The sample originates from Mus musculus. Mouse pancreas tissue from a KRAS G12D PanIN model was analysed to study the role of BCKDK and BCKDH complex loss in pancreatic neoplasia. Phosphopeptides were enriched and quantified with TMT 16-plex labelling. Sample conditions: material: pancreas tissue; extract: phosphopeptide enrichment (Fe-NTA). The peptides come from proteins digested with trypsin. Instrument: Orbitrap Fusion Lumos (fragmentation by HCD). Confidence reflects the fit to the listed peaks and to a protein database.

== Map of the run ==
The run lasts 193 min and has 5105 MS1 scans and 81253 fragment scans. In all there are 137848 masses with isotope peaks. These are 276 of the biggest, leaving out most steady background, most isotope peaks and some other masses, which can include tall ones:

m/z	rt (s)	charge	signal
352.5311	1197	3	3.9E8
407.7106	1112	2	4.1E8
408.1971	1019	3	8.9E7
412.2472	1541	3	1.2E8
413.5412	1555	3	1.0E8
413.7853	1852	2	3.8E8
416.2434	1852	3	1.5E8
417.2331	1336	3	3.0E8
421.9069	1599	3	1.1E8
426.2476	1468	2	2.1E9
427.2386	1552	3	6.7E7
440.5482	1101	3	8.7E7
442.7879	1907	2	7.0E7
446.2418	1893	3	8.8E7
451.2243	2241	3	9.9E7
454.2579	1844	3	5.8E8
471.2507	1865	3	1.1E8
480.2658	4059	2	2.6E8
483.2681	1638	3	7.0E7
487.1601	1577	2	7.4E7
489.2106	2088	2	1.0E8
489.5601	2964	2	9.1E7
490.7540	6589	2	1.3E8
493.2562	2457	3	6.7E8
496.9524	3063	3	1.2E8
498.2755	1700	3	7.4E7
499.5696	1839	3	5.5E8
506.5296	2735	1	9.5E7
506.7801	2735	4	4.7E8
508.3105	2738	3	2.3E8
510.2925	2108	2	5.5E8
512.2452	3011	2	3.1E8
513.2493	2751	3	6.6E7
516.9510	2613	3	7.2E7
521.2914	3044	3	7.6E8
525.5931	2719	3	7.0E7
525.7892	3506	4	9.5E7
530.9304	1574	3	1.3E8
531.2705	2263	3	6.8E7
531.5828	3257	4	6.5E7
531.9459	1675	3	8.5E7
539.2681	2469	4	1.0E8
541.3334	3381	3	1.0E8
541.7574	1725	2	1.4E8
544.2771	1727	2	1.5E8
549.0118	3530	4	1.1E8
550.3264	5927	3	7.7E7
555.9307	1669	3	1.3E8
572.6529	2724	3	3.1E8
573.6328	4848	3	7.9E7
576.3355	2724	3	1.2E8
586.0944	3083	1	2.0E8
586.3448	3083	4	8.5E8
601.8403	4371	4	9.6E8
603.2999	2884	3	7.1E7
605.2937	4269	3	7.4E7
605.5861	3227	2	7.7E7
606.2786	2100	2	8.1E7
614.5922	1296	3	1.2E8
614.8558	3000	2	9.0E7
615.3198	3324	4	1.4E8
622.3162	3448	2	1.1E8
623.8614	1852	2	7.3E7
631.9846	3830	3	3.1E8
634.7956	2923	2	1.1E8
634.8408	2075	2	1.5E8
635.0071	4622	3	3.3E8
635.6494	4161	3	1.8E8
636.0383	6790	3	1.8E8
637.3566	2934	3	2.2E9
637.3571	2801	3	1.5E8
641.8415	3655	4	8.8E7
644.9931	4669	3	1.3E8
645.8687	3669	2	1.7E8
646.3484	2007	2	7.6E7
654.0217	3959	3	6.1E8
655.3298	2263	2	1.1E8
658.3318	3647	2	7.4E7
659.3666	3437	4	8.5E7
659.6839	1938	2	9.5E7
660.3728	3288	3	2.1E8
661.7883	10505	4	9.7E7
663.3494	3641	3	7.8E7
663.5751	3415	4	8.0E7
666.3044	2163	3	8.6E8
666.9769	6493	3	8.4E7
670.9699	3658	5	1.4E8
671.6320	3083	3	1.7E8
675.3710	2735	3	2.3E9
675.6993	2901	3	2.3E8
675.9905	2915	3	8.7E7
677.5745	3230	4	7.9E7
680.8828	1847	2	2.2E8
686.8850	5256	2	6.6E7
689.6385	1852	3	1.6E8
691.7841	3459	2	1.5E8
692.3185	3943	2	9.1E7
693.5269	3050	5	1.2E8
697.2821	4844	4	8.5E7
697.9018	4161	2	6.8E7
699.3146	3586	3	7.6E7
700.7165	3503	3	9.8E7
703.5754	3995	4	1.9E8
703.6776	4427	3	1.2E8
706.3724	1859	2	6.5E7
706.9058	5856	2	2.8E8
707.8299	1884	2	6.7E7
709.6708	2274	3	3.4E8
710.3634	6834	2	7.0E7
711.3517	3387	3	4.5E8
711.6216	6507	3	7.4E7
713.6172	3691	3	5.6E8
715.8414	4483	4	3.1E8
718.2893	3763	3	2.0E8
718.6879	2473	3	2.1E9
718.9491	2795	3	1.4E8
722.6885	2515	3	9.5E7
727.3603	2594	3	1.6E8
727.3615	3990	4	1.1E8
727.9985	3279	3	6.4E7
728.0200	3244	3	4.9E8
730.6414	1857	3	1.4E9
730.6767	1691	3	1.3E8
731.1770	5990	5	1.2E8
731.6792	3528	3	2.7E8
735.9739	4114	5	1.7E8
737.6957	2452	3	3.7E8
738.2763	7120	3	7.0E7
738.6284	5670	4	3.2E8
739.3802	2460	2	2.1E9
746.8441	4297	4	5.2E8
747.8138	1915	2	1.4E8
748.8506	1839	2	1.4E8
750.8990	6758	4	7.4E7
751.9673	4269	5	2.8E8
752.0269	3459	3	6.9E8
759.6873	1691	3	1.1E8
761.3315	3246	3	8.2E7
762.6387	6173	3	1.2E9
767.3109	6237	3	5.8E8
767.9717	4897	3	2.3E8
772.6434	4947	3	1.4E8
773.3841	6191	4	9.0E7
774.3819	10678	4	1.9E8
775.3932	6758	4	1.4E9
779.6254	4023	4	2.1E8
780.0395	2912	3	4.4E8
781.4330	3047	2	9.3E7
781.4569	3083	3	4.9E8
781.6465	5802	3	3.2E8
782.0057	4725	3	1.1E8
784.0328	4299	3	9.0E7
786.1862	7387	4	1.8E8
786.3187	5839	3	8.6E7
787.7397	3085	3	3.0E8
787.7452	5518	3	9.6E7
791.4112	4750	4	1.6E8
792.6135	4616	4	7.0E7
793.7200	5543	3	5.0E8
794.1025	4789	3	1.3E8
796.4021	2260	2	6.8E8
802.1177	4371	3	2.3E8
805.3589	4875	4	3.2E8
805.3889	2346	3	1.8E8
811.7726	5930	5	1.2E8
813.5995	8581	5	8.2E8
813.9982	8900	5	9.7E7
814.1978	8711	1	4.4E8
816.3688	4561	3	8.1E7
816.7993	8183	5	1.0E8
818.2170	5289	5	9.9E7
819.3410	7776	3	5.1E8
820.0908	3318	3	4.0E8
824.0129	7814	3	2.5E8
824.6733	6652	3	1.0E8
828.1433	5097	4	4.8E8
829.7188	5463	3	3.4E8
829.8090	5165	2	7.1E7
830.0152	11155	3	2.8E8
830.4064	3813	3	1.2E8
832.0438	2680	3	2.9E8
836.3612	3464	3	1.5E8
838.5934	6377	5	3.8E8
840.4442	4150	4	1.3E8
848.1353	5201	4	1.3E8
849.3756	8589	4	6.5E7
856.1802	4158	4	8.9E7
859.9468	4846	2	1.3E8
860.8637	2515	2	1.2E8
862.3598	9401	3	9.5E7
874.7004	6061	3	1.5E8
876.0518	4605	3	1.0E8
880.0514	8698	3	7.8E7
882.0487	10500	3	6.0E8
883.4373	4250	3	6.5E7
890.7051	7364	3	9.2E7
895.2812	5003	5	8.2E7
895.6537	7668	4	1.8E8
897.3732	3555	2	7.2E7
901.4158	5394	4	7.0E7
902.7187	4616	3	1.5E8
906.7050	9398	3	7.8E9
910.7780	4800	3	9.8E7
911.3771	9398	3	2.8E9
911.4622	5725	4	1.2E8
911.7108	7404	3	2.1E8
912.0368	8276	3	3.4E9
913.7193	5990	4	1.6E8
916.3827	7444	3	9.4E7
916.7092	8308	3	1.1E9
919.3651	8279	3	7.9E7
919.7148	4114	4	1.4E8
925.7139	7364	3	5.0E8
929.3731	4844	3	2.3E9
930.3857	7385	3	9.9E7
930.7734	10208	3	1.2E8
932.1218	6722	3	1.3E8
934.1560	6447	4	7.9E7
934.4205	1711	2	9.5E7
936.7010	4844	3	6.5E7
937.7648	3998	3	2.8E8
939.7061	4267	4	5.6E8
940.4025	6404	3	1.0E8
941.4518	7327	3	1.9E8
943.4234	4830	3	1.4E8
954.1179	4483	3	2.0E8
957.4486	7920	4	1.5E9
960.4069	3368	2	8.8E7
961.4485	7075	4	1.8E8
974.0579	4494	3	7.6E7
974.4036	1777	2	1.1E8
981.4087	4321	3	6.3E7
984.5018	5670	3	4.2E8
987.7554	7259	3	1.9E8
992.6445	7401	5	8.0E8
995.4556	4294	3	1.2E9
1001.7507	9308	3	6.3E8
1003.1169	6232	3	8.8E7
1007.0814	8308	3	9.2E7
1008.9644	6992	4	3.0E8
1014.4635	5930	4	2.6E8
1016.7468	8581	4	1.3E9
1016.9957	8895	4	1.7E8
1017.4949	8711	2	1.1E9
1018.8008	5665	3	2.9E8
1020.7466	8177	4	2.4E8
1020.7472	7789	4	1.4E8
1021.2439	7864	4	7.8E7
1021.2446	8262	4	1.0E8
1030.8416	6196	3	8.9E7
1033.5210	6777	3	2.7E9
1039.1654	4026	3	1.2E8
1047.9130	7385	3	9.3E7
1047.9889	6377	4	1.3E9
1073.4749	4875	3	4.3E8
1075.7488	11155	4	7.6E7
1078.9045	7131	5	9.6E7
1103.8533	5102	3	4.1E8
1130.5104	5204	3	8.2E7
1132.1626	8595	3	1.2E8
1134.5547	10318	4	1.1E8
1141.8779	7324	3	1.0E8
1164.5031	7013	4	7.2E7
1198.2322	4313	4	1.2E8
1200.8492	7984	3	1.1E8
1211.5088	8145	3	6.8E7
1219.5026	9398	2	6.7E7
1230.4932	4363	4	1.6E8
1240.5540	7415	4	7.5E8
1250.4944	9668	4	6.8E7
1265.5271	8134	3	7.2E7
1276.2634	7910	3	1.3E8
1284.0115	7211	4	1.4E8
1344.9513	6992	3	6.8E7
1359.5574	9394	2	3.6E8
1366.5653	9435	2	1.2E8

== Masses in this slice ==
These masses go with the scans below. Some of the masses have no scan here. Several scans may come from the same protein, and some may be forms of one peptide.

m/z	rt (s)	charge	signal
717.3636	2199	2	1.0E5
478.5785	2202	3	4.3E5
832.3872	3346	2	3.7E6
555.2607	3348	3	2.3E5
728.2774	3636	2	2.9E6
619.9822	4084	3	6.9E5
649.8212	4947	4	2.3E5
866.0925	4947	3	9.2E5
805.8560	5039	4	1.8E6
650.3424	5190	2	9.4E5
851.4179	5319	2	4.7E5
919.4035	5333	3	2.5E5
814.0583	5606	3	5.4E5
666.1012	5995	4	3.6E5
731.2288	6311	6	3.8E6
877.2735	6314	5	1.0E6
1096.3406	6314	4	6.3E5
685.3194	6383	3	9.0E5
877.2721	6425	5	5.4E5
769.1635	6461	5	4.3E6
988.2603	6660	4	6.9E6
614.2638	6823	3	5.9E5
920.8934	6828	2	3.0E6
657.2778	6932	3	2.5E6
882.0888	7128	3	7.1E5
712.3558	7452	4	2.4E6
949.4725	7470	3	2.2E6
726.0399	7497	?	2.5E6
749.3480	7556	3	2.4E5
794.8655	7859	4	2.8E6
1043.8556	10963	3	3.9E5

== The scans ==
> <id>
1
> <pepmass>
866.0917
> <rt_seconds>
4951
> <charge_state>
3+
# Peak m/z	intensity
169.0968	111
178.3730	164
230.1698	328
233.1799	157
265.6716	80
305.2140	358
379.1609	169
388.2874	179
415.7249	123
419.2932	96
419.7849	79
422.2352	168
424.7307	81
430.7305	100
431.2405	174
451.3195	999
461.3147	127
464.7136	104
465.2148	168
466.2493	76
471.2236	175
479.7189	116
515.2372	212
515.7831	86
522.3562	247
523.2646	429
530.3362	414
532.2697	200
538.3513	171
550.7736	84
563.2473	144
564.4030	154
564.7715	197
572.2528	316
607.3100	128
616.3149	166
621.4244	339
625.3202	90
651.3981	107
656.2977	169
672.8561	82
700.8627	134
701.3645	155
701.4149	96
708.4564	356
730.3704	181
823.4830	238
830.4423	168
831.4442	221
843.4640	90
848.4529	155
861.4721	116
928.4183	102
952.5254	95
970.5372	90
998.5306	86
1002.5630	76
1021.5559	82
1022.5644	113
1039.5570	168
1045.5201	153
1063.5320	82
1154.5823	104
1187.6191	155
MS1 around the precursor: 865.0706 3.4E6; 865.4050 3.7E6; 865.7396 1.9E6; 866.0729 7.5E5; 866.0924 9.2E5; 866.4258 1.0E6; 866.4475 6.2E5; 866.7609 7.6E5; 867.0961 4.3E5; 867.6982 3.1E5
Assignment: (+304.21)-RS(+79.97)PTDSDVSLDSEDSGLK(+304.21)
Estimated probability: 95%
From: Synaptopodin (Synpo, E9Q3E2)
Labelled peaks: 265.6716 is b2-98^2, 305.2140 is tag ion, 422.2352 is b5-98^2, 451.3195 is y1, 461.3147 is b1, 471.2236 is b5^2, 523.2646 is b7-98^2, 530.3362 is b2-98, 563.2473 is b7-18^2, 564.4030 is y2, 572.2528 is b7^2, 616.3149 is b9-98^2, 621.4244 is y3, 656.2977 is b9-18^2, 672.8561 is b10-98^2, 708.4564 is y4, 730.3704 is b11-98^2, 823.4830 is y5, 843.4640 is b5-98, 952.5254 is y6, 1021.5559 is y7-18, 1039.5570 is y7, 1045.5201 is b7-98, 1154.5823 is y8

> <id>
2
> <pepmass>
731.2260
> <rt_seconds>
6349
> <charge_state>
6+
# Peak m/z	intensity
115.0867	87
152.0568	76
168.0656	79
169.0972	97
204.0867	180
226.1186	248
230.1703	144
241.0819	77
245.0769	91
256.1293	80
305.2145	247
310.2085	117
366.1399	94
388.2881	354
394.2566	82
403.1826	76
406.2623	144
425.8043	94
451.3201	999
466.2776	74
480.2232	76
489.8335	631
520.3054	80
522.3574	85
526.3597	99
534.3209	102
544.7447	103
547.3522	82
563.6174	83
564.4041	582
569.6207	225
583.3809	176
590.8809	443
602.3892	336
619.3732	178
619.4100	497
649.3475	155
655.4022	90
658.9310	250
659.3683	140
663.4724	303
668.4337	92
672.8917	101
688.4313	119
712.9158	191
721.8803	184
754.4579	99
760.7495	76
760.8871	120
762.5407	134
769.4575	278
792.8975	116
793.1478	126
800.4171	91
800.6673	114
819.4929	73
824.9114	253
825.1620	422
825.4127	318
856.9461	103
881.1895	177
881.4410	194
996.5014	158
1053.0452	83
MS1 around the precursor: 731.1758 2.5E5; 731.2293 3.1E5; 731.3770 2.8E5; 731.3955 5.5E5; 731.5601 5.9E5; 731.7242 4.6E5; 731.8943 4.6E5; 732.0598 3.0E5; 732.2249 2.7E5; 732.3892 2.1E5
Assignment: (+304.21)-K(+304.21)IQPQLPDEDGNHS(+79.97)DK(+304.21)EDEQPQVVVLK(+304.21)
Estimated probability: 90%
From: Uncharacterized protein KIAA1143 homolog (Q8K039)
Labelled peaks: 305.2145 is tag ion, 425.8043 is b2^2, 451.3201 is y1, 489.8335 is b3^2, 564.4041 is y2, 602.3892 is b5^2, 658.9310 is b6^2, 663.4724 is y3, 762.5407 is y4

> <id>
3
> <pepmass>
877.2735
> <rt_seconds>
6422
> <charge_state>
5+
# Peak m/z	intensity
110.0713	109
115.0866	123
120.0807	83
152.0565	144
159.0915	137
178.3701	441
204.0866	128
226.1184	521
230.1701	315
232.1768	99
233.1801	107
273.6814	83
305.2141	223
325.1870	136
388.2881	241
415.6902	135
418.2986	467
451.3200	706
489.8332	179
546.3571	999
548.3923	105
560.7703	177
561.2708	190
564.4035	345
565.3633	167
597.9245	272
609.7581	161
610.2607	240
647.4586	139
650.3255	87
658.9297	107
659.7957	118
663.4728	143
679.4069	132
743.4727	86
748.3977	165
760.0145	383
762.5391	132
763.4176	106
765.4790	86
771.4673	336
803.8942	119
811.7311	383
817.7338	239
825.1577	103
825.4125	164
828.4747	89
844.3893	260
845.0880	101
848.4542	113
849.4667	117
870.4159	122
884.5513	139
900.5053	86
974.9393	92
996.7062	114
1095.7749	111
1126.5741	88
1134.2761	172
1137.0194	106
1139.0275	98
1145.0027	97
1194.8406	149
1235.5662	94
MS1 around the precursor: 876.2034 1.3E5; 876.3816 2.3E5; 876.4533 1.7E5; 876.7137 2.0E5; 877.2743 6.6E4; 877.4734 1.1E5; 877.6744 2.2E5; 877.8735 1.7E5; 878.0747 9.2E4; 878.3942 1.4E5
Assignment: (+304.21)-IQPQLPDEDGNHS(+79.97)DK(+304.21)EDEQPQVVVLK(+304.21)K(+304.21)
Estimated probability: 90%
From: Uncharacterized protein KIAA1143 homolog (Q8K039)
Labelled peaks: 110.0713 is imm H, 305.2141 is tag ion, 325.1870 is internal PQV, 418.2986 is b1, 451.3200 is y1, 546.3571 is b2, 548.3923 is y4^2, 597.9245 is y5^2, 647.4586 is y6^2, 743.4727 is a4, 760.0145 is y8^2, 771.4673 is b4, 884.5513 is b5, 996.7062 is y3, 1095.7749 is y4, 1194.8406 is y5

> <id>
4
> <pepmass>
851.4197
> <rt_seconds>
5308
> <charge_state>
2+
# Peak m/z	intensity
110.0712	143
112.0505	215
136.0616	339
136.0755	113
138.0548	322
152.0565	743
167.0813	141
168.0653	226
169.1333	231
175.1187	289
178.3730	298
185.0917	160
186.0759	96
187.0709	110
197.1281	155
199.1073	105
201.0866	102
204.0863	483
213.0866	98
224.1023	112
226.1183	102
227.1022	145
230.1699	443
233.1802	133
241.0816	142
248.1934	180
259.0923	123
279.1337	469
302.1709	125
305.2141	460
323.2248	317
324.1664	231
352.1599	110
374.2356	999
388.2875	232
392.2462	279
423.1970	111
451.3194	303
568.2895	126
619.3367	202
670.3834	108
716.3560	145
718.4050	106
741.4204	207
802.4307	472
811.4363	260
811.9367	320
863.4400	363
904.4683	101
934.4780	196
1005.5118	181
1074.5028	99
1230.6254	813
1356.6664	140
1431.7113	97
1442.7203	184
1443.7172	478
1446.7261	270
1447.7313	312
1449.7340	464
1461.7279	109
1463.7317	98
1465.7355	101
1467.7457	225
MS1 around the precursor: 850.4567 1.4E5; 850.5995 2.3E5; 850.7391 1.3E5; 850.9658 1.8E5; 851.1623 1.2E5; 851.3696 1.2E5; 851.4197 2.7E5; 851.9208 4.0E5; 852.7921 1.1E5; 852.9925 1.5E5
Assignment: (+304.21)-S(+79.97)PQAAPSRPFPY
Estimated probability: 80%
Close rivals: none of these 20%
From: Synaptopodin (Synpo, E9Q3E2), if the peptide is right
Labelled peaks: 136.0755 is imm Y, 279.1337 is y2, 305.2141 is tag ion, 670.3834 is b4-98, 741.4204 is b5-98, 802.4307 is p-98^2, 863.4400 is y7, 934.4780 is y8, 1005.5118 is y9, 1230.6254 is y11

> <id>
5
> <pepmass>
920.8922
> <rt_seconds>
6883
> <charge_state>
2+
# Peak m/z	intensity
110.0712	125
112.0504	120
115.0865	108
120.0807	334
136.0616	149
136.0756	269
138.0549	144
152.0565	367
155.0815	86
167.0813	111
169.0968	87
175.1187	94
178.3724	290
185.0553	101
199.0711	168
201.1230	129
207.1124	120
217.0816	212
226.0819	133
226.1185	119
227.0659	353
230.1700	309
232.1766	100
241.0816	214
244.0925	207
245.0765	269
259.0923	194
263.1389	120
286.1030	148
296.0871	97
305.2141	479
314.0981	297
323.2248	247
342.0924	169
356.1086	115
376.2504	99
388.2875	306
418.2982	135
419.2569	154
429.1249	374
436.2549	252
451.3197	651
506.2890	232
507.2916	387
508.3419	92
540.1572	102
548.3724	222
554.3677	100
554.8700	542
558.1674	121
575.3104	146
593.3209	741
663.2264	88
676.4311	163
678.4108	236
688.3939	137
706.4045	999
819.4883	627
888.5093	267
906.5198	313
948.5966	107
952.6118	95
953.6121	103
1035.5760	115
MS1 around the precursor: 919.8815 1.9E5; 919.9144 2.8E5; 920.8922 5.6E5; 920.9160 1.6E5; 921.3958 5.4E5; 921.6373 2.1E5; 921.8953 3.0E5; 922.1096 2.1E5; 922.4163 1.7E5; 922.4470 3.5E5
Assignment: (+304.21)-NSSLLSFDS(+79.97)EDEN
Estimated probability: 95%
From: Uncharacterized protein KIAA1143 homolog (Q8K039)
Labelled peaks: 120.0807 is imm F, 244.0925 is y2-18, 245.0765 is y2-17, 305.2141 is tag ion, 419.2569 is b1, 506.2890 is b2, 575.3104 is b3-18, 593.3209 is b3, 678.4108 is a4, 688.3939 is b4-18, 706.4045 is b4, 819.4883 is b5, 888.5093 is b6-18, 906.5198 is b6, 1035.5760 is b7-18

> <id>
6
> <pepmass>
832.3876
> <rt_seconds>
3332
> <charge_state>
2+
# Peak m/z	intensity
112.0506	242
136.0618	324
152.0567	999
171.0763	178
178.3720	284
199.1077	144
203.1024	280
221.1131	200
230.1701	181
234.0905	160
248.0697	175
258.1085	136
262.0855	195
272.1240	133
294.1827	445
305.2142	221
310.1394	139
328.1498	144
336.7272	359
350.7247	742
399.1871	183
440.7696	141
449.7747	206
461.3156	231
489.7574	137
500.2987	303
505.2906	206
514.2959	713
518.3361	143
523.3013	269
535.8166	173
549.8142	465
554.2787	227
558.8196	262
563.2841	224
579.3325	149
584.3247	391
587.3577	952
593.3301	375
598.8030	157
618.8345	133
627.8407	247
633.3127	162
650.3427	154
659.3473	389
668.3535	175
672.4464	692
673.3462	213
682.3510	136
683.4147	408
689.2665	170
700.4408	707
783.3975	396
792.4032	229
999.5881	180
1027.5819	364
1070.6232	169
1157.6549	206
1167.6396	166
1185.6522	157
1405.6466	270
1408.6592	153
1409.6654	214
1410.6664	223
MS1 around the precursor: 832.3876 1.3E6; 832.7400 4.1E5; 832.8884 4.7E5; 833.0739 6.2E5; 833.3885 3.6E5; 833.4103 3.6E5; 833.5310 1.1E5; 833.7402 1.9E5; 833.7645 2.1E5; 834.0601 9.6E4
Assignment: (+304.21)-RGS(+79.97)LPTEASC(+57.02)TT
Estimated probability: 99%
From: Synaptopodin (Synpo, E9Q3E2)
Labelled peaks: 203.1024 is y2-18, 221.1131 is y2, 305.2142 is tag ion, 310.1394 is internal PTE-18, 328.1498 is internal PTE, 399.1871 is internal PTEA, 449.7747 is b6-98^2, 461.3156 is b1, 489.7574 is b6-18^2, 514.2959 is b7-98^2, 518.3361 is b2, 549.8142 is b8-98^2, 554.2787 is b7-18^2, 563.2841 is b7^2, 587.3577 is b3-98, 593.3301 is b9-98^2, 598.8030 is b8^2, 633.3127 is b9-18^2, 673.3462 is b10-98^2, 700.4408 is b4-98, 783.3975 is p-98^2, 1027.5819 is b7-98, 1185.6522 is b9-98

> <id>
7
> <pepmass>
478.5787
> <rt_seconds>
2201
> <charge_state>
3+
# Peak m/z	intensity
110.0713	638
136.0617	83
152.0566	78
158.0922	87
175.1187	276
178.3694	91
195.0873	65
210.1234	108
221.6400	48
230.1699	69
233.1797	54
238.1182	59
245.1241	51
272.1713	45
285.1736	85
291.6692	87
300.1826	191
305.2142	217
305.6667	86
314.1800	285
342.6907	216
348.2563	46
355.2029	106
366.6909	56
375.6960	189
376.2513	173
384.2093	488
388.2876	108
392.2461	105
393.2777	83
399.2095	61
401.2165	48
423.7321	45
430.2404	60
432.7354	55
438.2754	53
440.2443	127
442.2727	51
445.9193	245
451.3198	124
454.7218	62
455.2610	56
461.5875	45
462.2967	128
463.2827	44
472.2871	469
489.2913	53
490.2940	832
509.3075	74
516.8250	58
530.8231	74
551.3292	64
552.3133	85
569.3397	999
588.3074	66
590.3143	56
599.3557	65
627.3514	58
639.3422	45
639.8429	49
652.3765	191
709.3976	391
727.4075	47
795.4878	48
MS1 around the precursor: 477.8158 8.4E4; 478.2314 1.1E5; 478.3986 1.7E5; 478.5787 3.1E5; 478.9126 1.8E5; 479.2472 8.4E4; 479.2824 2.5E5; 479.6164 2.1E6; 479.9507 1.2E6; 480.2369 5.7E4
Assignment: (+304.21)-ANHGT(+79.97)PPLSR
Estimated probability: 99%
From: Synaptopodin (Synpo, E9Q3E2)
Labelled peaks: 110.0713 is imm H, 158.0922 is y1-17, 175.1187 is y1, 195.0873 is internal HG, 245.1241 is y2-17, 285.1736 is y5^2, 305.2142 is tag ion, 305.6667 is b3-17^2, 314.1800 is b3^2, 342.6907 is b4^2, 348.2563 is a1, 355.2029 is y7-98^2, 376.2513 is b1, 384.2093 is b5-98^2, 423.7321 is y8-98^2, 432.7354 is b6-98^2, 445.9193 is p-98^3, 455.2610 is y4-17, 462.2967 is a2, 472.2871 is y4, 490.2940 is b2, 551.3292 is y5-18, 552.3133 is y5-17, 569.3397 is y5, 599.3557 is a3, 627.3514 is b3, 652.3765 is y6-98, 709.3976 is y7-98

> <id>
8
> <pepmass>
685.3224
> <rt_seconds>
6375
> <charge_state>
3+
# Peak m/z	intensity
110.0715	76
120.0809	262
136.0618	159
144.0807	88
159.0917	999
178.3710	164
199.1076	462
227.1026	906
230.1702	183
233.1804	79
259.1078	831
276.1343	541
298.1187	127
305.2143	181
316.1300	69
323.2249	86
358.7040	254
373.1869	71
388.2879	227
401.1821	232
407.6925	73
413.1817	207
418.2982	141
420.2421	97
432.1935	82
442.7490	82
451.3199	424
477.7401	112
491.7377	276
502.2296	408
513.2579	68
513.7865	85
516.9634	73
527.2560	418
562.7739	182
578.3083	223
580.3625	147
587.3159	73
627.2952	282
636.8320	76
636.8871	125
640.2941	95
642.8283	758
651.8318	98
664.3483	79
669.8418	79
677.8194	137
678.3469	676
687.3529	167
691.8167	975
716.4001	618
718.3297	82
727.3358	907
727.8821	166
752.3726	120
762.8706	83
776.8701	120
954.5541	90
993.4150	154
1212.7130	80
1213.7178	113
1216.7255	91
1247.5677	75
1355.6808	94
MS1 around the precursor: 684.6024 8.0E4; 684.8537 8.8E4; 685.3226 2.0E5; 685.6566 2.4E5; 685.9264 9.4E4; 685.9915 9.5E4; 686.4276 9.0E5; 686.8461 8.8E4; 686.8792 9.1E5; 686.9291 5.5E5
Assignment: (+304.21)-DRAS(+79.97)PAAAEEAVPEWA
Estimated probability: 99%
From: Synaptopodin (Synpo, E9Q3E2)
Labelled peaks: 159.0917 is imm W, 199.1076 is internal PE-28, 227.1026 is internal PE, 276.1343 is y2, 298.1187 is internal EW-18, 305.2143 is tag ion, 316.1300 is internal EW, 358.7040 is b4-98^2, 407.6925 is b4^2, 413.1817 is internal PEW, 420.2421 is b1, 442.7490 is b6-98^2, 491.7377 is b6^2, 502.2296 is y4, 513.7865 is b8-98^2, 527.2560 is b7^2, 562.7739 is b8^2, 578.3083 is b9-98^2, 627.2952 is b9^2, 642.8283 is b10-98^2, 678.3469 is b11-98^2, 691.8167 is b10^2, 716.4001 is b4-98, 718.3297 is b11-18^2, 727.3358 is b11^2, 727.8821 is b12-98^2, 776.8701 is b12^2, 1355.6808 is b11-98

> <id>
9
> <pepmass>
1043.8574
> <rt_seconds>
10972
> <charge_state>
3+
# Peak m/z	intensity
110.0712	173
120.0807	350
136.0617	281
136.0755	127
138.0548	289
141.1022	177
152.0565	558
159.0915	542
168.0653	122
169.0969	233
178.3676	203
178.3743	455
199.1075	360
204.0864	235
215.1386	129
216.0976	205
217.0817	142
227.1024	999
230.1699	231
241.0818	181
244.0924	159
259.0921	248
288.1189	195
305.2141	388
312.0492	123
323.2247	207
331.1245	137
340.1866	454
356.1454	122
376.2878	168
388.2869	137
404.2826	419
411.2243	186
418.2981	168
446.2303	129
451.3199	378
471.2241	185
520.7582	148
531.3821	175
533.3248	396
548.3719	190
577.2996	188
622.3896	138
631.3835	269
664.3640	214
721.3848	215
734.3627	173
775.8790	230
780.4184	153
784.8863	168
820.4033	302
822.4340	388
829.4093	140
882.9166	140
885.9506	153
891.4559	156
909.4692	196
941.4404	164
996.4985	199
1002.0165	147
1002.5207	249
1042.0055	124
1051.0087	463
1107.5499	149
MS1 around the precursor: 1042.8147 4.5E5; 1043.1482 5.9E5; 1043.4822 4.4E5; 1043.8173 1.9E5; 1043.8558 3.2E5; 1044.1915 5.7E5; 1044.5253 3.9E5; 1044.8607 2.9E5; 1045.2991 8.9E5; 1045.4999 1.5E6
Assignment: (+304.21)-TRS(+79.97)PDVISSASTALSQDIPEIASEALS
Estimated probability: 60%
Close rivals: none of these 40%
From: Enhancer of mRNA-decapping protein 4 (Edc4, Q3UJB9), if the peptide is right
Labelled peaks: 305.2141 is tag ion, 471.2241 is b5^2, 520.7582 is b6^2, 577.2996 is b7^2, 631.3835 is b3-98, 734.3627 is b11-18^2, 780.4184 is b13-98^2, 784.8863 is b12-18^2, 820.4033 is b13-18^2, 829.4093 is b13^2, 885.9506 is b14^2, 941.4404 is b5, 1002.0165 is b17-98^2, 1002.5207 is b17-98^2 13C, 1042.0055 is b17-18^2, 1051.0087 is b17^2, 1107.5499 is b18^2

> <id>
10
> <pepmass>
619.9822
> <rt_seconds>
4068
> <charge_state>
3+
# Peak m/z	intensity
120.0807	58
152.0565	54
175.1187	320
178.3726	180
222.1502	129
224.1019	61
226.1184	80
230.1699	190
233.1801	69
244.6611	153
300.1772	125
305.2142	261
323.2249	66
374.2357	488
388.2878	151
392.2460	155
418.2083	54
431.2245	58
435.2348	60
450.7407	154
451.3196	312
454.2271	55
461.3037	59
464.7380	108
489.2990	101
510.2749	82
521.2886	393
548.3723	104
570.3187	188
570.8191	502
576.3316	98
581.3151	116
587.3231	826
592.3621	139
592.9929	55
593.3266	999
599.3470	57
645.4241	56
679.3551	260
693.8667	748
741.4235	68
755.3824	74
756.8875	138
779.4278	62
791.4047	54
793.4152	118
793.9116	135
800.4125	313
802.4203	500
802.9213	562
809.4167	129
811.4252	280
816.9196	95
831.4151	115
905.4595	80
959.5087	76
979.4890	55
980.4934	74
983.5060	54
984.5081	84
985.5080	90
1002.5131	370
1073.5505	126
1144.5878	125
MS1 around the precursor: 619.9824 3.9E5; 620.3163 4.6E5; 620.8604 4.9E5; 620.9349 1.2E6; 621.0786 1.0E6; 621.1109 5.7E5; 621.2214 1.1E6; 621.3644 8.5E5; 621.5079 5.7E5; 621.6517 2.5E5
Assignment: (+304.21)-S(+79.97)PQAAPSRPFPYR
Estimated probability: 99%
From: Synaptopodin (Synpo, E9Q3E2)
Labelled peaks: 120.0807 is imm F, 175.1187 is y1, 305.2142 is tag ion, 418.2083 is y3-17, 435.2348 is y3, 510.2749 is y8^2, 581.3151 is y10^2, 587.3231 is p-98^3, 599.3470 is b3-98, 679.3551 is y5, 693.8667 is y12^2, 741.4235 is b5-98, 905.4595 is y7-17, 1002.5131 is y8-17, 1073.5505 is y9-17, 1144.5878 is y10-17

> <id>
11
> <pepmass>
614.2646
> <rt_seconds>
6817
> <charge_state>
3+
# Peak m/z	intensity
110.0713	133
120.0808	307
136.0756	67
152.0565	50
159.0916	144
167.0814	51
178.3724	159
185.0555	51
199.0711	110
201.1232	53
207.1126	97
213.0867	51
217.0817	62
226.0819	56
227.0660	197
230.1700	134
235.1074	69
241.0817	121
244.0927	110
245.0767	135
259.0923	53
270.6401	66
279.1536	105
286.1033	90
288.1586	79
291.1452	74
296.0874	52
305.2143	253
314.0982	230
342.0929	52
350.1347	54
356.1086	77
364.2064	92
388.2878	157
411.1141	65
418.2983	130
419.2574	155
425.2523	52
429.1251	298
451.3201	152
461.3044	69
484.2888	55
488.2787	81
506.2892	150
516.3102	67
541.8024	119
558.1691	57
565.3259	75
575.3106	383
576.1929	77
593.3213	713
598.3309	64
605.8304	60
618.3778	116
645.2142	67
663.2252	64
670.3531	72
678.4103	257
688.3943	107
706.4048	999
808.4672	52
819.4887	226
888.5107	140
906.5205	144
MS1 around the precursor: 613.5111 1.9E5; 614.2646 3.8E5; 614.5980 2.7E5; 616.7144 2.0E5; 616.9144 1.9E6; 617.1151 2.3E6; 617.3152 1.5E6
Same neutral mass as scan 5, at another charge. The peaks in common include that scan's b1, b2, b3, b4, b5 and b6.
Assignment: (+304.21)-NSSLLSFDS(+79.97)EDEN
Estimated probability: 95%
Close rivals: (+304.21)-NSSLLS(+79.97)FDSEDEN 5%
From: Uncharacterized protein KIAA1143 homolog (Q8K039)
Labelled peaks for the leading candidate: 120.0808 is imm F, 201.1232 is internal SL, 207.1126 is internal SF-28, 235.1074 is internal SF, 244.0927 is y2-18, 245.0767 is y2-17, 305.2143 is tag ion, 350.1347 is internal SFD, 419.2574 is b1, 488.2787 is b2-18, 506.2892 is b2, 565.3259 is a3, 575.3106 is b3-18, 593.3213 is b3, 678.4103 is a4, 688.3943 is b4-18, 706.4048 is b4, 819.4887 is b5, 888.5107 is b6-18, 906.5205 is b6

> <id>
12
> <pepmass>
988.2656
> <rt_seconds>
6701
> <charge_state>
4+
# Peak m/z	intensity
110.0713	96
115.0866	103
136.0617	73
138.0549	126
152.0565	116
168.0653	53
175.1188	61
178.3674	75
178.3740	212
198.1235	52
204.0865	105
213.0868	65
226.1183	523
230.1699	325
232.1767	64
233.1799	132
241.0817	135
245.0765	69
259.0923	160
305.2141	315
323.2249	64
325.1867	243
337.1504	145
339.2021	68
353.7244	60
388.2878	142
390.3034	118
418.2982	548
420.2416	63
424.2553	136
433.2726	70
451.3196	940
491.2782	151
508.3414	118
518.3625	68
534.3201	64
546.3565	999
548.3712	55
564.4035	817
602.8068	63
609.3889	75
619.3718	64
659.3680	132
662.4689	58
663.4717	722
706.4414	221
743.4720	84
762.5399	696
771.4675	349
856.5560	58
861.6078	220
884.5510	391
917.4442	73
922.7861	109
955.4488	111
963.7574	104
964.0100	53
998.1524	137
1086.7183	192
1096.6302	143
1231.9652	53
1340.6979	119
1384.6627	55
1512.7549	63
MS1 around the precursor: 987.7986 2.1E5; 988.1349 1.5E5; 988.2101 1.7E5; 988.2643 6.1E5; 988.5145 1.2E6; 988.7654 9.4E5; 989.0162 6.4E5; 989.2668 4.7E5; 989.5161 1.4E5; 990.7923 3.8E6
Against scan 2, the neutral mass is about 432.28 Da lighter. Shared peaks include that scan's y1, y2, y3 and y4.
Assignment: (+304.21)-IQPQLPDEDGNHS(+79.97)DK(+304.21)EDEQPQVVVLK(+304.21)
Estimated probability: 90%
From: Uncharacterized protein KIAA1143 homolog (Q8K039)
Labelled peaks: 110.0713 is imm H, 198.1235 is internal QP-28, 213.0868 is internal PD, 226.1183 is internal QP, 245.0765 is internal DE, 305.2141 is tag ion, 325.1867 is internal PQV, 339.2021 is internal PQL, 390.3034 is a1, 418.2982 is b1, 424.2553 is internal PQVV, 451.3196 is y1, 518.3625 is a2, 546.3565 is b2, 564.4035 is y2, 663.4717 is y3, 743.4720 is a4, 762.5399 is y4, 771.4675 is b4, 856.5560 is a5, 861.6078 is y5, 884.5510 is b5, 955.4488 is b19^3, 1086.7183 is y7, 1096.6302 is b7, 1340.6979 is b9

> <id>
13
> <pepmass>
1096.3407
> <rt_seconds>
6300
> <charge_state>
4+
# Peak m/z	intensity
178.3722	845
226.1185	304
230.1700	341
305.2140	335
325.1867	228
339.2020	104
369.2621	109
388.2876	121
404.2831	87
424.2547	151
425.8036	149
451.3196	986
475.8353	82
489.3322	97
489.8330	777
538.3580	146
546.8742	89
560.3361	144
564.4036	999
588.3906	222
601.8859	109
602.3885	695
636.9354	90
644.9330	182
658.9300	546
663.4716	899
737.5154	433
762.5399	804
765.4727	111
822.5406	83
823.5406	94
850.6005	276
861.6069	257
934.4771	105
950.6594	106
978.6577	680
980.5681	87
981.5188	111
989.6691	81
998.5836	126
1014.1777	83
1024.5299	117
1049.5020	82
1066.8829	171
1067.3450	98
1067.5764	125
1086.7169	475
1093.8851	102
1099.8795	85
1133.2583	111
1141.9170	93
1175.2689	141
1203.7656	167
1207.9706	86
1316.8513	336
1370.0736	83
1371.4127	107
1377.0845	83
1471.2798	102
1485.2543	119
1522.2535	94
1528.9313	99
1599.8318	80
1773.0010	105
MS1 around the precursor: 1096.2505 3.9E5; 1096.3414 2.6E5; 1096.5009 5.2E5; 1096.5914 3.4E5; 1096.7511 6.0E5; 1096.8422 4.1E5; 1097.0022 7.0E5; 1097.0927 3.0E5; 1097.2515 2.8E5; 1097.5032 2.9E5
The same neutral mass as scan 2, in a different charge state. Recurring here: scan 2's b2^2, b3^2, b5^2, b6^2, y1, y2, y3 and y4.
Assignment: (+304.21)-K(+304.21)IQPQLPDEDGNHS(+79.97)DK(+304.21)EDEQPQVVVLK(+304.21)
Estimated probability: 99%
From: Uncharacterized protein KIAA1143 homolog (Q8K039)
Labelled peaks: 226.1185 is internal QP, 305.2140 is tag ion, 325.1867 is internal PQV, 339.2020 is internal IQP, 369.2621 is b1^2, 424.2547 is internal PQVV, 425.8036 is b2^2, 451.3196 is y1, 489.8330 is b3^2, 538.3580 is b4^2, 564.4036 is y2, 602.3885 is b5^2, 658.9300 is b6^2, 663.4716 is y3, 737.5154 is b1, 762.5399 is y4, 850.6005 is b2, 861.6069 is y5, 950.6594 is a3, 978.6577 is b3, 989.6691 is y6, 1086.7169 is y7, 1203.7656 is b5, 1316.8513 is b6, 1471.2798 is b18-98^2, 1528.9313 is b8, 1599.8318 is b20-98^2, 1773.0010 is b10

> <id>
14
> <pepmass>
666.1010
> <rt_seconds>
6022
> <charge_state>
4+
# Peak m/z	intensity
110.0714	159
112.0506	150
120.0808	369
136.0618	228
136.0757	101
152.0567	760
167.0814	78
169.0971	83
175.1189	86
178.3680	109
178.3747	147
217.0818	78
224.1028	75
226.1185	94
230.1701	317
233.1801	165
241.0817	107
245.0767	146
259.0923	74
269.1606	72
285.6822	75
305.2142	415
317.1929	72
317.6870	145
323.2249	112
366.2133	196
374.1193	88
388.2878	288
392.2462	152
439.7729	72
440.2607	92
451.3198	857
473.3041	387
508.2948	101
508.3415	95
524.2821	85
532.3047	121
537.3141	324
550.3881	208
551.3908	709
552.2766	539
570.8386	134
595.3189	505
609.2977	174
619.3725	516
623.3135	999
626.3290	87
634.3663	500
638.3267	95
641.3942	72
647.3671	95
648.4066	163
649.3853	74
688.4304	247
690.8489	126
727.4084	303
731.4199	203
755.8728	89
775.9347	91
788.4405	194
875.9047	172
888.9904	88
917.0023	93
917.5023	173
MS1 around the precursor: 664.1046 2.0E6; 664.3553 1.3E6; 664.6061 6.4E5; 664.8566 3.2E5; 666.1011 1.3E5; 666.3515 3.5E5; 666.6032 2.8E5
Assignment: (+304.21)-PAPAETLRPFS(+79.97)PPQGPPPPPAR
Estimated probability: 95%
From: Synaptopodin (Synpo, E9Q3E2)
Labelled peaks: 120.0808 is imm F, 175.1189 is y1, 269.1606 is y5^2, 305.2142 is tag ion, 317.6870 is y6^2, 366.2133 is y7^2, 440.2607 is y4, 473.3041 is b2, 537.3141 is y5, 570.8386 is b8^2, 634.3663 is y6, 641.3942 is b4, 727.4084 is b11-98^2, 731.4199 is y7, 775.9347 is b12-98^2, 788.4405 is y8, 917.0023 is b15-98^2, 917.5023 is b15-98^2 13C

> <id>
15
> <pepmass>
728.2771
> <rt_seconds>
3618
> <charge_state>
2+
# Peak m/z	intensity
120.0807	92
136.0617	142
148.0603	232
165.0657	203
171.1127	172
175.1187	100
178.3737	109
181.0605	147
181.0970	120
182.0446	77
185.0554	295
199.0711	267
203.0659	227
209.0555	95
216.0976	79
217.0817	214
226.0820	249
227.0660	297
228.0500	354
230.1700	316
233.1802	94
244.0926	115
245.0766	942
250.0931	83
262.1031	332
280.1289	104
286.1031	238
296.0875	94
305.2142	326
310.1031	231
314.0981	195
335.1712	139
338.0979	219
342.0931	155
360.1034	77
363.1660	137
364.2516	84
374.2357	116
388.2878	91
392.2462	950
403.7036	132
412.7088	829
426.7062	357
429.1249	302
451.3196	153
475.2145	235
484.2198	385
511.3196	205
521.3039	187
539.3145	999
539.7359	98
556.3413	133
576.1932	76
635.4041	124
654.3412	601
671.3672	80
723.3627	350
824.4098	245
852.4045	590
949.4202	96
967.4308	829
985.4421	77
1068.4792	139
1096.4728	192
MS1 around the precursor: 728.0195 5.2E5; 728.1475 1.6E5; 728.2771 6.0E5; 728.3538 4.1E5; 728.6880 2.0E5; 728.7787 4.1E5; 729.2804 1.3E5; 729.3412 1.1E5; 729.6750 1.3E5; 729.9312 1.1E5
Assignment: (+304.21)-SFDS(+79.97)EDENE
Estimated probability: 99%
From: Uncharacterized protein KIAA1143 homolog (Q8K039)
Labelled peaks: 120.0807 is imm F, 148.0603 is y1, 244.0926 is y2-18, 245.0766 is y2-17, 262.1031 is y2, 305.2142 is tag ion, 364.2516 is a1, 392.2462 is b1, 511.3196 is a2, 521.3039 is b2-18, 539.3145 is b2, 654.3412 is b3, 723.3627 is b4-98, 852.4045 is b5-98, 967.4308 is b6-98, 1096.4728 is b7-98

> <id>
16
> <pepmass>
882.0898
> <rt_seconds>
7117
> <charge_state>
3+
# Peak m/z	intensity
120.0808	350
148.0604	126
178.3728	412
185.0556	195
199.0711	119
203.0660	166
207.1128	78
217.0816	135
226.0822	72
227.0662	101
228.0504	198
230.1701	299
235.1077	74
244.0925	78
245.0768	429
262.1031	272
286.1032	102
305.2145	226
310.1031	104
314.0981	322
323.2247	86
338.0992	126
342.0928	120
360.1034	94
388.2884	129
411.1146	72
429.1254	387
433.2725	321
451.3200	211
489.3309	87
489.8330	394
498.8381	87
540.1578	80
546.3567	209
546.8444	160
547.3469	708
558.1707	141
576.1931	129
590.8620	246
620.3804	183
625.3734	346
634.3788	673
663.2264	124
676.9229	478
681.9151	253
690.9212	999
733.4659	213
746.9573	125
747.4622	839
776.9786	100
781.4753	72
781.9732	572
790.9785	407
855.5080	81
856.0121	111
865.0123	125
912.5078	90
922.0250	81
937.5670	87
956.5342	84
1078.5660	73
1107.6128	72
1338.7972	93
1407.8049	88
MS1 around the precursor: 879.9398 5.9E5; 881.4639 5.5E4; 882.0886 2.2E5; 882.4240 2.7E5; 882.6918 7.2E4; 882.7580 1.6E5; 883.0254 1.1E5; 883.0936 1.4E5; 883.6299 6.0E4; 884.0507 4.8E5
Assignment: (+304.21)-QIK(+304.21)N(+0.98)SSLLS(+79.97)FDSEDENE
Estimated probability: 80%
Close rivals: none of these 20%
From: Uncharacterized protein KIAA1143 homolog (Q8K039), if the peptide is right
Labelled peaks: 120.0808 is imm F, 148.0604 is y1, 185.0556 is internal N(+0.98)S-18, 199.0711 is internal SE-18, 203.0660 is internal N(+0.98)S, 217.0816 is internal SE, 244.0925 is y2-18, 245.0768 is y2-17, 262.1031 is y2, 305.2145 is tag ion, 433.2725 is b1, 489.8330 is b3^2, 546.3567 is b2, 547.3469 is b4^2, 590.8620 is b5^2, 625.3734 is b6-18^2, 634.3788 is b6^2, 681.9151 is b7-18^2, 690.9212 is b7^2, 747.4622 is b8^2, 781.9732 is b9-98^2, 855.5080 is b10-98^2, 856.0121 is b10-98^2 13C, 956.5342 is b12-98^2, 1078.5660 is b14-98^2

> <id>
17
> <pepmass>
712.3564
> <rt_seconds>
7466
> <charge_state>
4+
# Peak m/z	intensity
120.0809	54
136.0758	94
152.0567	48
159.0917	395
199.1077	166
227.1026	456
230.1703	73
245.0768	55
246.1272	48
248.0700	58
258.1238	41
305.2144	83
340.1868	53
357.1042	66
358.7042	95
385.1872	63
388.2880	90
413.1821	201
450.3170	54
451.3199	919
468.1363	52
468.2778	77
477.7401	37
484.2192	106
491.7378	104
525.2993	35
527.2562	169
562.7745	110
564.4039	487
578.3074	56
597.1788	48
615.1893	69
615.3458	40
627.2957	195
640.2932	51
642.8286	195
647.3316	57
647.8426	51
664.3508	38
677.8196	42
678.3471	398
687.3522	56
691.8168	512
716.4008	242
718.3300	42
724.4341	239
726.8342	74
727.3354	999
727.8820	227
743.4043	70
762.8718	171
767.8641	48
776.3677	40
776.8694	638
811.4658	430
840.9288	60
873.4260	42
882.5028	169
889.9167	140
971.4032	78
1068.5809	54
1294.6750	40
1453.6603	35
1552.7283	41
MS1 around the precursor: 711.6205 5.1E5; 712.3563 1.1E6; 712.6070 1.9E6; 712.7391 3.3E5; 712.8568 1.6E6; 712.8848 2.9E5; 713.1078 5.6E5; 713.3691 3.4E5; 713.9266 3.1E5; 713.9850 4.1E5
Compared with scan 8, this peptide measures about 792.45 Da heavier. The peaks in common include scan 8's b6^2, b7^2, b8^2, b9^2, b10^2, b11^2 and b12^2. Shifted by that mass: that scan's y2 to 1068.5809 (y6 here), y4 to 1294.6750 (y8 here).
Assignment: (+304.21)-DRAS(+79.97)PAAAEEAVPEWASC(+57.02)LK(+304.21)
Estimated probability: 99%
From: Synaptopodin (Synpo, E9Q3E2)
Labelled peaks: 159.0917 is imm W, 199.1077 is internal PE-28, 227.1026 is internal PE, 248.0700 is internal SC(+57.02), 258.1238 is internal WA, 305.2144 is tag ion, 358.7042 is b4-98^2, 413.1821 is internal PEW, 451.3199 is y1, 484.2192 is internal PEWA, 491.7378 is b6^2, 527.2562 is b7^2, 562.7745 is b8^2, 564.4039 is y2, 578.3074 is b9-98^2, 627.2957 is b9^2, 642.8286 is b10-98^2, 647.8426 is y8^2, 678.3471 is b11-98^2, 691.8168 is b10^2, 716.4008 is b4-98, 718.3300 is b11-18^2, 724.4341 is y3, 727.3354 is b11^2, 727.8820 is b12-98^2, 767.8641 is b12-18^2, 776.8694 is b12^2, 811.4658 is y4, 840.9288 is b14-98^2, 882.5028 is y5, 889.9167 is b14^2, 1068.5809 is y6, 1294.6750 is y8, 1453.6603 is b11, 1552.7283 is b12

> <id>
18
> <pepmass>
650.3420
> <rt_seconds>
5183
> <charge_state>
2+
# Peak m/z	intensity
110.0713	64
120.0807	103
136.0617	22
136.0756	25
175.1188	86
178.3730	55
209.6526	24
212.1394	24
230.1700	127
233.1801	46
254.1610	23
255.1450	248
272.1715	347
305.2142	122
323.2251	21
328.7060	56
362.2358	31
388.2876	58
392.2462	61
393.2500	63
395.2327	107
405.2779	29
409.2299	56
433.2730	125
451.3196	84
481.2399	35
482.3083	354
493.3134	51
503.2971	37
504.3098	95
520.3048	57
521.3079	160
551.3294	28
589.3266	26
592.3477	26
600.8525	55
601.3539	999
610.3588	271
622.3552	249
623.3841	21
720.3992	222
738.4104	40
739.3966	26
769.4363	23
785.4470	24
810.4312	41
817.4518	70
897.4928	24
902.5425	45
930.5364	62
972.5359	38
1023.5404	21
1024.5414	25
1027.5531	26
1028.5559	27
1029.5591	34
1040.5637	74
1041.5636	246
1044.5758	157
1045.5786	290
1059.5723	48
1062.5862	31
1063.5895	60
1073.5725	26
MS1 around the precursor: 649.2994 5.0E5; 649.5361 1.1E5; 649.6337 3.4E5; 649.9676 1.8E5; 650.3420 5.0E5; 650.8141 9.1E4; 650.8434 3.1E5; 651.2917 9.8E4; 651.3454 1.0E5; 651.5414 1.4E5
Assignment: (+304.21)-GAAFS(+79.97)PIPR
Estimated probability: 99%
From: Synaptopodin (Synpo, E9Q3E2)
Labelled peaks: 120.0807 is imm F, 175.1188 is y1, 254.1610 is y2-18, 255.1450 is y2-17, 272.1715 is y2, 305.2142 is tag ion, 362.2358 is b1, 405.2779 is a2, 433.2730 is b2, 482.3083 is y4, 504.3098 is b3, 551.3294 is y5-98, 601.3539 is p-98^2, 720.3992 is b5-98, 769.4363 is y7-98, 817.4518 is b6-98, 930.5364 is b7-98

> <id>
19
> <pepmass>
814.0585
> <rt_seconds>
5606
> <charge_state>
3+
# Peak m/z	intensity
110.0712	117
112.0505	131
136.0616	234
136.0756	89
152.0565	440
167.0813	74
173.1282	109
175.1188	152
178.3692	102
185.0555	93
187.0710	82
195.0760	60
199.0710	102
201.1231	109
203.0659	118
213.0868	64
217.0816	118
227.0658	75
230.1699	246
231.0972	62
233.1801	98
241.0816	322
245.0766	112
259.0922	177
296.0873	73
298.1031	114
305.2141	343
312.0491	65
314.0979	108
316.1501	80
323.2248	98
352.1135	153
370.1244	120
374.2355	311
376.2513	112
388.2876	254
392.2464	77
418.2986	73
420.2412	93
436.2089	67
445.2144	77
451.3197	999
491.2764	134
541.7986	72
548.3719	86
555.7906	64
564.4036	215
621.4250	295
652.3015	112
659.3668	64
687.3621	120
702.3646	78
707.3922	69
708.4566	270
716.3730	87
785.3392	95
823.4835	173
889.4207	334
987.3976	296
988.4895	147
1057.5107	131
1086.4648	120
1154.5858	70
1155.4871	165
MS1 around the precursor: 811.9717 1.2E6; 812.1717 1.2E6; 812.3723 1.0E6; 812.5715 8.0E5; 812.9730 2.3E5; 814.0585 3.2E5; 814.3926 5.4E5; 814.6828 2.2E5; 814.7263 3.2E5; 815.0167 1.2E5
Relative to scan 1, this peptide measures about 156.10 Da lighter. Shared peaks include scan 1's y1, y2, y3, y4, y5 and y8.
Assignment: (+304.21)-S(+79.97)PTDSDVSLDSEDSGLK(+304.21)
Estimated probability: 80%
Close rivals: (+304.21)-SPT(+79.97)DSDVSLDSEDSGLK(+304.21) 15%
From: Synaptopodin (Synpo, E9Q3E2)
Labelled peaks for the leading candidate: 305.2141 is tag ion, 316.1501 is internal SLD, 451.3197 is y1, 564.4036 is y2, 621.4250 is y3, 652.3015 is b3-18, 687.3621 is b4-98, 708.4566 is y4, 785.3392 is b4, 823.4835 is y5, 889.4207 is b6-98, 987.3976 is b6, 988.4895 is b7-98, 1086.4648 is b7, 1154.5858 is y8, 1155.4871 is b8-18

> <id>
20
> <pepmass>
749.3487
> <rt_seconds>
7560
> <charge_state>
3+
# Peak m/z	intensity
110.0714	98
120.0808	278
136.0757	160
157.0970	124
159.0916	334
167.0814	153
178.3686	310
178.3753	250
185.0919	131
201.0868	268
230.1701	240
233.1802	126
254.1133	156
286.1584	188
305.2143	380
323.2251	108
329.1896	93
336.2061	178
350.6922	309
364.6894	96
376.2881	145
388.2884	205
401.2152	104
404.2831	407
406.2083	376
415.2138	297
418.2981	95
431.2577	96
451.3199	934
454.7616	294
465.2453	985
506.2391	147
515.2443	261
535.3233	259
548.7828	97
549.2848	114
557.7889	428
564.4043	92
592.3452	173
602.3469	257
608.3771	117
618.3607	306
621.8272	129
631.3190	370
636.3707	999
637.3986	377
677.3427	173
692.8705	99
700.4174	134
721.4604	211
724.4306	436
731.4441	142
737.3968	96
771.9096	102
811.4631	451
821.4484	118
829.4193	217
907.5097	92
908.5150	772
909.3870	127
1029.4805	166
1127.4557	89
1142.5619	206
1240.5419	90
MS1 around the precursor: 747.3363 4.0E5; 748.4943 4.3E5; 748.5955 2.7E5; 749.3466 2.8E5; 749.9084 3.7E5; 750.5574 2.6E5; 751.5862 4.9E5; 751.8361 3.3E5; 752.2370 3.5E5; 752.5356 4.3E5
Assignment: (+304.21)-C(+57.02)PS(+79.97)PTMS(+79.97)LPSSWK(+304.21)
Estimated probability: 98%
From: Synaptopodin (Synpo, E9Q3E2)
Labelled peaks: 159.0916 is imm W, 305.2143 is tag ion, 451.3199 is y1, 454.7616 is y5^2, 465.2453 is b1, 631.3190 is b3-98, 637.3986 is y2, 724.4306 is y3, 811.4631 is y4, 829.4193 is b5-98, 908.5150 is y5, 909.3870 is b5-18, 1127.4557 is b7-98, 1240.5419 is b8-98

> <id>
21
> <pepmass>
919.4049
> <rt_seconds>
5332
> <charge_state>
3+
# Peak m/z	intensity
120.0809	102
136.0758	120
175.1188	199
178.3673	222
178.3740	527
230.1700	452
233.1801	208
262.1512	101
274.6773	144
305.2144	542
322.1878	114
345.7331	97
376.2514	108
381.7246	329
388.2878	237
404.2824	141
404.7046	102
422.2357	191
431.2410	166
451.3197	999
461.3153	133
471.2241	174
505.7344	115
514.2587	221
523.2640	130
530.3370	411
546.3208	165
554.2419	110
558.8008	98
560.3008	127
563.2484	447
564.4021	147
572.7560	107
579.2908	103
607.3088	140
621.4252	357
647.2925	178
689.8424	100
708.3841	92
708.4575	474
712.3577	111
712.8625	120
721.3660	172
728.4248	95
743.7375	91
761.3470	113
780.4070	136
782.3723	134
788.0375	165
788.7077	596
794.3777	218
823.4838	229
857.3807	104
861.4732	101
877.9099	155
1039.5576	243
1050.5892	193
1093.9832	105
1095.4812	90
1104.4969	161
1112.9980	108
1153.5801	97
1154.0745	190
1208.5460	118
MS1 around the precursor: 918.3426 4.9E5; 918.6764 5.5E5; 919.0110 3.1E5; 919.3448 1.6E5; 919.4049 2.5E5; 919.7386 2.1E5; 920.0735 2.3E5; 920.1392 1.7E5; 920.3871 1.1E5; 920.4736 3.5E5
Relative to scan 1, this peptide measures about 159.94 Da heavier. Recurring here: that scan's b1, b5^2, y1, y2, y3, y4, y5 and y7.
Assignment: (+304.21)-RS(+79.97)PTDS(+79.97)DVS(+79.97)LDSEDSGLK(+304.21)
Estimated probability: 90%
Close rivals: (+304.21)-RSPT(+79.97)DS(+79.97)DVS(+79.97)LDSEDSGLK(+304.21) 5%
From: Synaptopodin (Synpo, E9Q3E2)
Labelled peaks for the leading candidate: 305.2144 is tag ion, 404.7046 is b4-18^2, 422.2357 is b5-98^2, 451.3197 is y1, 461.3153 is b1, 471.2241 is b5^2, 505.7344 is b6-98^2, 530.3370 is b2-98, 563.2484 is b7-98^2, 564.4021 is y2, 621.4252 is y3, 708.4575 is y4, 823.4838 is y5, 1039.5576 is y7

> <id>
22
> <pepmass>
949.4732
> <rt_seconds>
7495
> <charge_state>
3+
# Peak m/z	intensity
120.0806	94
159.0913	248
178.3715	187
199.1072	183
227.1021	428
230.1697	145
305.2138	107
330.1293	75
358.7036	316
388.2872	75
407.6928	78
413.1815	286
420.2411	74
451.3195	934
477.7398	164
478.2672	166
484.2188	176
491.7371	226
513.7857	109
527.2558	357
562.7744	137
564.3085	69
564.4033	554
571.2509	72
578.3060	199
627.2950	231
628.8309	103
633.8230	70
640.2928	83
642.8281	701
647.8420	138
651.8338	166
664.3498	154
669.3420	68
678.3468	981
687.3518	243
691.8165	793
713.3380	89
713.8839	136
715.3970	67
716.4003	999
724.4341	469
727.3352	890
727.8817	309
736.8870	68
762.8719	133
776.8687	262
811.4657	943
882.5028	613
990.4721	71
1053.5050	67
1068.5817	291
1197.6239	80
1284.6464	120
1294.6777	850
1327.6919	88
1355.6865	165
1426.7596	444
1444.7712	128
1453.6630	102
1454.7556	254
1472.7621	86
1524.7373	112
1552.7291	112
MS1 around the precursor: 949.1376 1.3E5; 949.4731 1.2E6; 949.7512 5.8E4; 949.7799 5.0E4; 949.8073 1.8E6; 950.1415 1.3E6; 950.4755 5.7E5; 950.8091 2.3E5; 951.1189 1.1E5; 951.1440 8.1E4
Same neutral mass as scan 17, in a different charge state and at about the same time. The peaks in common include that scan's y1, y2, y3, y4, y5, y6, y8 and y8^2.
Assignment: (+304.21)-DRAS(+79.97)PAAAEEAVPEWASC(+57.02)LK(+304.21)
Estimated probability: 99%
From: Synaptopodin (Synpo, E9Q3E2)
Labelled peaks: 159.0913 is imm W, 199.1072 is internal PE-28, 227.1021 is internal PE, 305.2138 is tag ion, 330.1293 is internal AEE, 358.7036 is b4-98^2, 407.6928 is b4^2, 413.1815 is internal PEW, 420.2411 is b1, 451.3195 is y1, 478.2672 is b7-98^2, 484.2188 is internal PEWA, 491.7371 is b6^2, 513.7857 is b8-98^2, 527.2558 is b7^2, 562.7744 is b8^2, 564.4033 is y2, 571.2509 is internal PEWAS, 578.3060 is b9-98^2, 627.2950 is b9^2, 642.8281 is b10-98^2, 647.8420 is y8^2, 678.3468 is b11-98^2, 691.8165 is b10^2, 716.4003 is b4-98, 724.4341 is y3, 727.3352 is b11^2, 727.8817 is b12-98^2, 776.8687 is b12^2, 811.4657 is y4, 882.5028 is y5, 1053.5050 is b7, 1068.5817 is y6, 1197.6239 is y7, 1284.6464 is b10-98, 1294.6777 is y8, 1355.6865 is b11-98, 1453.6630 is b11, 1454.7556 is b12-98, 1524.7373 is a12, 1552.7291 is b12

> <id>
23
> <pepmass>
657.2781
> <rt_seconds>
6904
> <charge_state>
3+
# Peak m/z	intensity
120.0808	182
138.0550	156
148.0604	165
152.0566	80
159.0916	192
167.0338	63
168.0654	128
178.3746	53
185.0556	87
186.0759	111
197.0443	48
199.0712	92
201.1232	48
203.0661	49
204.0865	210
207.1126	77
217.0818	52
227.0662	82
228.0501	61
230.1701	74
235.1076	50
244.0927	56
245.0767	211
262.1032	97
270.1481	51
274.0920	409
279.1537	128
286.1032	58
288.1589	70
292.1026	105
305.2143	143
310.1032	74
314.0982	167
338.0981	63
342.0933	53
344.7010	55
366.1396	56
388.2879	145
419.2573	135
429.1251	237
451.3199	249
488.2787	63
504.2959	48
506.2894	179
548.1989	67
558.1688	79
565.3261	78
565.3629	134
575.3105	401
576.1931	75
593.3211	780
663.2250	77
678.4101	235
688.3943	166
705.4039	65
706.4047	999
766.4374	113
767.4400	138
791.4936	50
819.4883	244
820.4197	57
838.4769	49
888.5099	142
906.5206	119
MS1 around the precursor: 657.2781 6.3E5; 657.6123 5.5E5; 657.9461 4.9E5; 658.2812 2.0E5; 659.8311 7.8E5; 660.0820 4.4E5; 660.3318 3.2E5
Compared with scan 11, this peptide measures about 129.04 Da heavier. Recurring here: that scan's b1, b2, b3, b4, b5 and b6.
Assignment: (+304.21)-NSSLLSFDS(+79.97)EDENE
Estimated probability: 85%
Close rivals: (+304.21)-NSSLLS(+79.97)FDSEDENE 10%
From: Uncharacterized protein KIAA1143 homolog (Q8K039)
Labelled peaks for the leading candidate: 120.0808 is imm F, 148.0604 is y1, 201.1232 is internal SL, 207.1126 is internal SF-28, 235.1076 is internal SF, 244.0927 is y2-18, 245.0767 is y2-17, 262.1032 is y2, 305.2143 is tag ion, 419.2573 is b1, 488.2787 is b2-18, 506.2894 is b2, 565.3261 is a3, 575.3105 is b3-18, 593.3211 is b3, 678.4101 is a4, 688.3943 is b4-18, 706.4047 is b4, 791.4936 is a5, 819.4883 is b5, 888.5099 is b6-18, 906.5206 is b6

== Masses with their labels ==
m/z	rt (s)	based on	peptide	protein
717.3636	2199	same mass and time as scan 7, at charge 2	(+304.21)-ANHGT(+79.97)PPLSR	Synpo
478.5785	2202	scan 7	(+304.21)-ANHGT(+79.97)PPLSR	Synpo
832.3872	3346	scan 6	(+304.21)-RGS(+79.97)LPTEASC(+57.02)TT	Synpo
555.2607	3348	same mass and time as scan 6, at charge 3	(+304.21)-RGS(+79.97)LPTEASC(+57.02)TT	Synpo
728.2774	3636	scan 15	(+304.21)-SFDS(+79.97)EDENE	Uncharacterized protein KIAA1143 homolog (Q8K039)
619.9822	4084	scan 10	(+304.21)-S(+79.97)PQAAPSRPFPYR	Synpo
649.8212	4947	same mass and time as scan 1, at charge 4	(+304.21)-RS(+79.97)PTDSDVSLDSEDSGLK(+304.21)	Synpo
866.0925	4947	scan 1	(+304.21)-RS(+79.97)PTDSDVSLDSEDSGLK(+304.21)	Synpo
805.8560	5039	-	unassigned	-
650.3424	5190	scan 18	(+304.21)-GAAFS(+79.97)PIPR	Synpo
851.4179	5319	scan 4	(+304.21)-S(+79.97)PQAAPSRPFPY (uncertain)	Synpo, if the peptide is right
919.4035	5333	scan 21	(+304.21)-RS(+79.97)PTDS(+79.97)DVS(+79.97)LDSEDSGLK(+304.21) (site uncertain)	Synpo
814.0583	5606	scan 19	(+304.21)-S(+79.97)PTDSDVSLDSEDSGLK(+304.21) (site uncertain)	Synpo
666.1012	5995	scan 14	(+304.21)-PAPAETLRPFS(+79.97)PPQGPPPPPAR	Synpo
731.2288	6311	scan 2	(+304.21)-K(+304.21)IQPQLPDEDGNHS(+79.97)DK(+304.21)EDEQPQVVVLK(+304.21)	Uncharacterized protein KIAA1143 homolog (Q8K039)
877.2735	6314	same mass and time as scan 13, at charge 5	(+304.21)-K(+304.21)IQPQLPDEDGNHS(+79.97)DK(+304.21)EDEQPQVVVLK(+304.21)	Uncharacterized protein KIAA1143 homolog (Q8K039)
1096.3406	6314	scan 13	(+304.21)-K(+304.21)IQPQLPDEDGNHS(+79.97)DK(+304.21)EDEQPQVVVLK(+304.21)	Uncharacterized protein KIAA1143 homolog (Q8K039)
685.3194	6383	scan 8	(+304.21)-DRAS(+79.97)PAAAEEAVPEWA	Synpo
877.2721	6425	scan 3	(+304.21)-IQPQLPDEDGNHS(+79.97)DK(+304.21)EDEQPQVVVLK(+304.21)K(+304.21)	Uncharacterized protein KIAA1143 homolog (Q8K039)
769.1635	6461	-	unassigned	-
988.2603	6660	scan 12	(+304.21)-IQPQLPDEDGNHS(+79.97)DK(+304.21)EDEQPQVVVLK(+304.21)	Uncharacterized protein KIAA1143 homolog (Q8K039)
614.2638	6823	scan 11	(+304.21)-NSSLLSFDS(+79.97)EDEN (site uncertain)	Uncharacterized protein KIAA1143 homolog (Q8K039)
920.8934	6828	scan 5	(+304.21)-NSSLLSFDS(+79.97)EDEN	Uncharacterized protein KIAA1143 homolog (Q8K039)
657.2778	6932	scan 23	(+304.21)-NSSLLSFDS(+79.97)EDENE (site uncertain)	Uncharacterized protein KIAA1143 homolog (Q8K039)
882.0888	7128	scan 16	(+304.21)-QIK(+304.21)N(+0.98)SSLLS(+79.97)FDSEDENE (uncertain)	Uncharacterized protein KIAA1143 homolog (Q8K039), if the peptide is right
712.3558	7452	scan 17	(+304.21)-DRAS(+79.97)PAAAEEAVPEWASC(+57.02)LK(+304.21)	Synpo
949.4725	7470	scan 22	(+304.21)-DRAS(+79.97)PAAAEEAVPEWASC(+57.02)LK(+304.21)	Synpo
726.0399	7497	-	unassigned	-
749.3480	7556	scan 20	(+304.21)-C(+57.02)PS(+79.97)PTMS(+79.97)LPSSWK(+304.21)	Synpo
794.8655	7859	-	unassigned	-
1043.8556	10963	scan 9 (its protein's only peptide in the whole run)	(+304.21)-TRS(+79.97)PDVISSASTALSQDIPEIASEALS (uncertain)	Edc4, if the peptide is right (rests on one peptide)

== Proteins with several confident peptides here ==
- Scans 1, 6, 7, 8, 10, 14, 17, 18, 19, 20, 21 and 22: 10 peptides of Synaptopodin (Synpo, E9Q3E2). These scans cover residues 65-74, 669-688, 738-750, 978-999, 1014-1022, 1037-1067 and 1089-1100 of its 1100 residues. Scan 4 may belong here too.
- Scans 2, 3, 5, 11, 12, 13, 15 and 23: 6 peptides of Uncharacterized protein KIAA1143 homolog (Q8K039). These scans cover residues 37-64 and 142-155 of its 155 residues. Scan 16 may belong here too.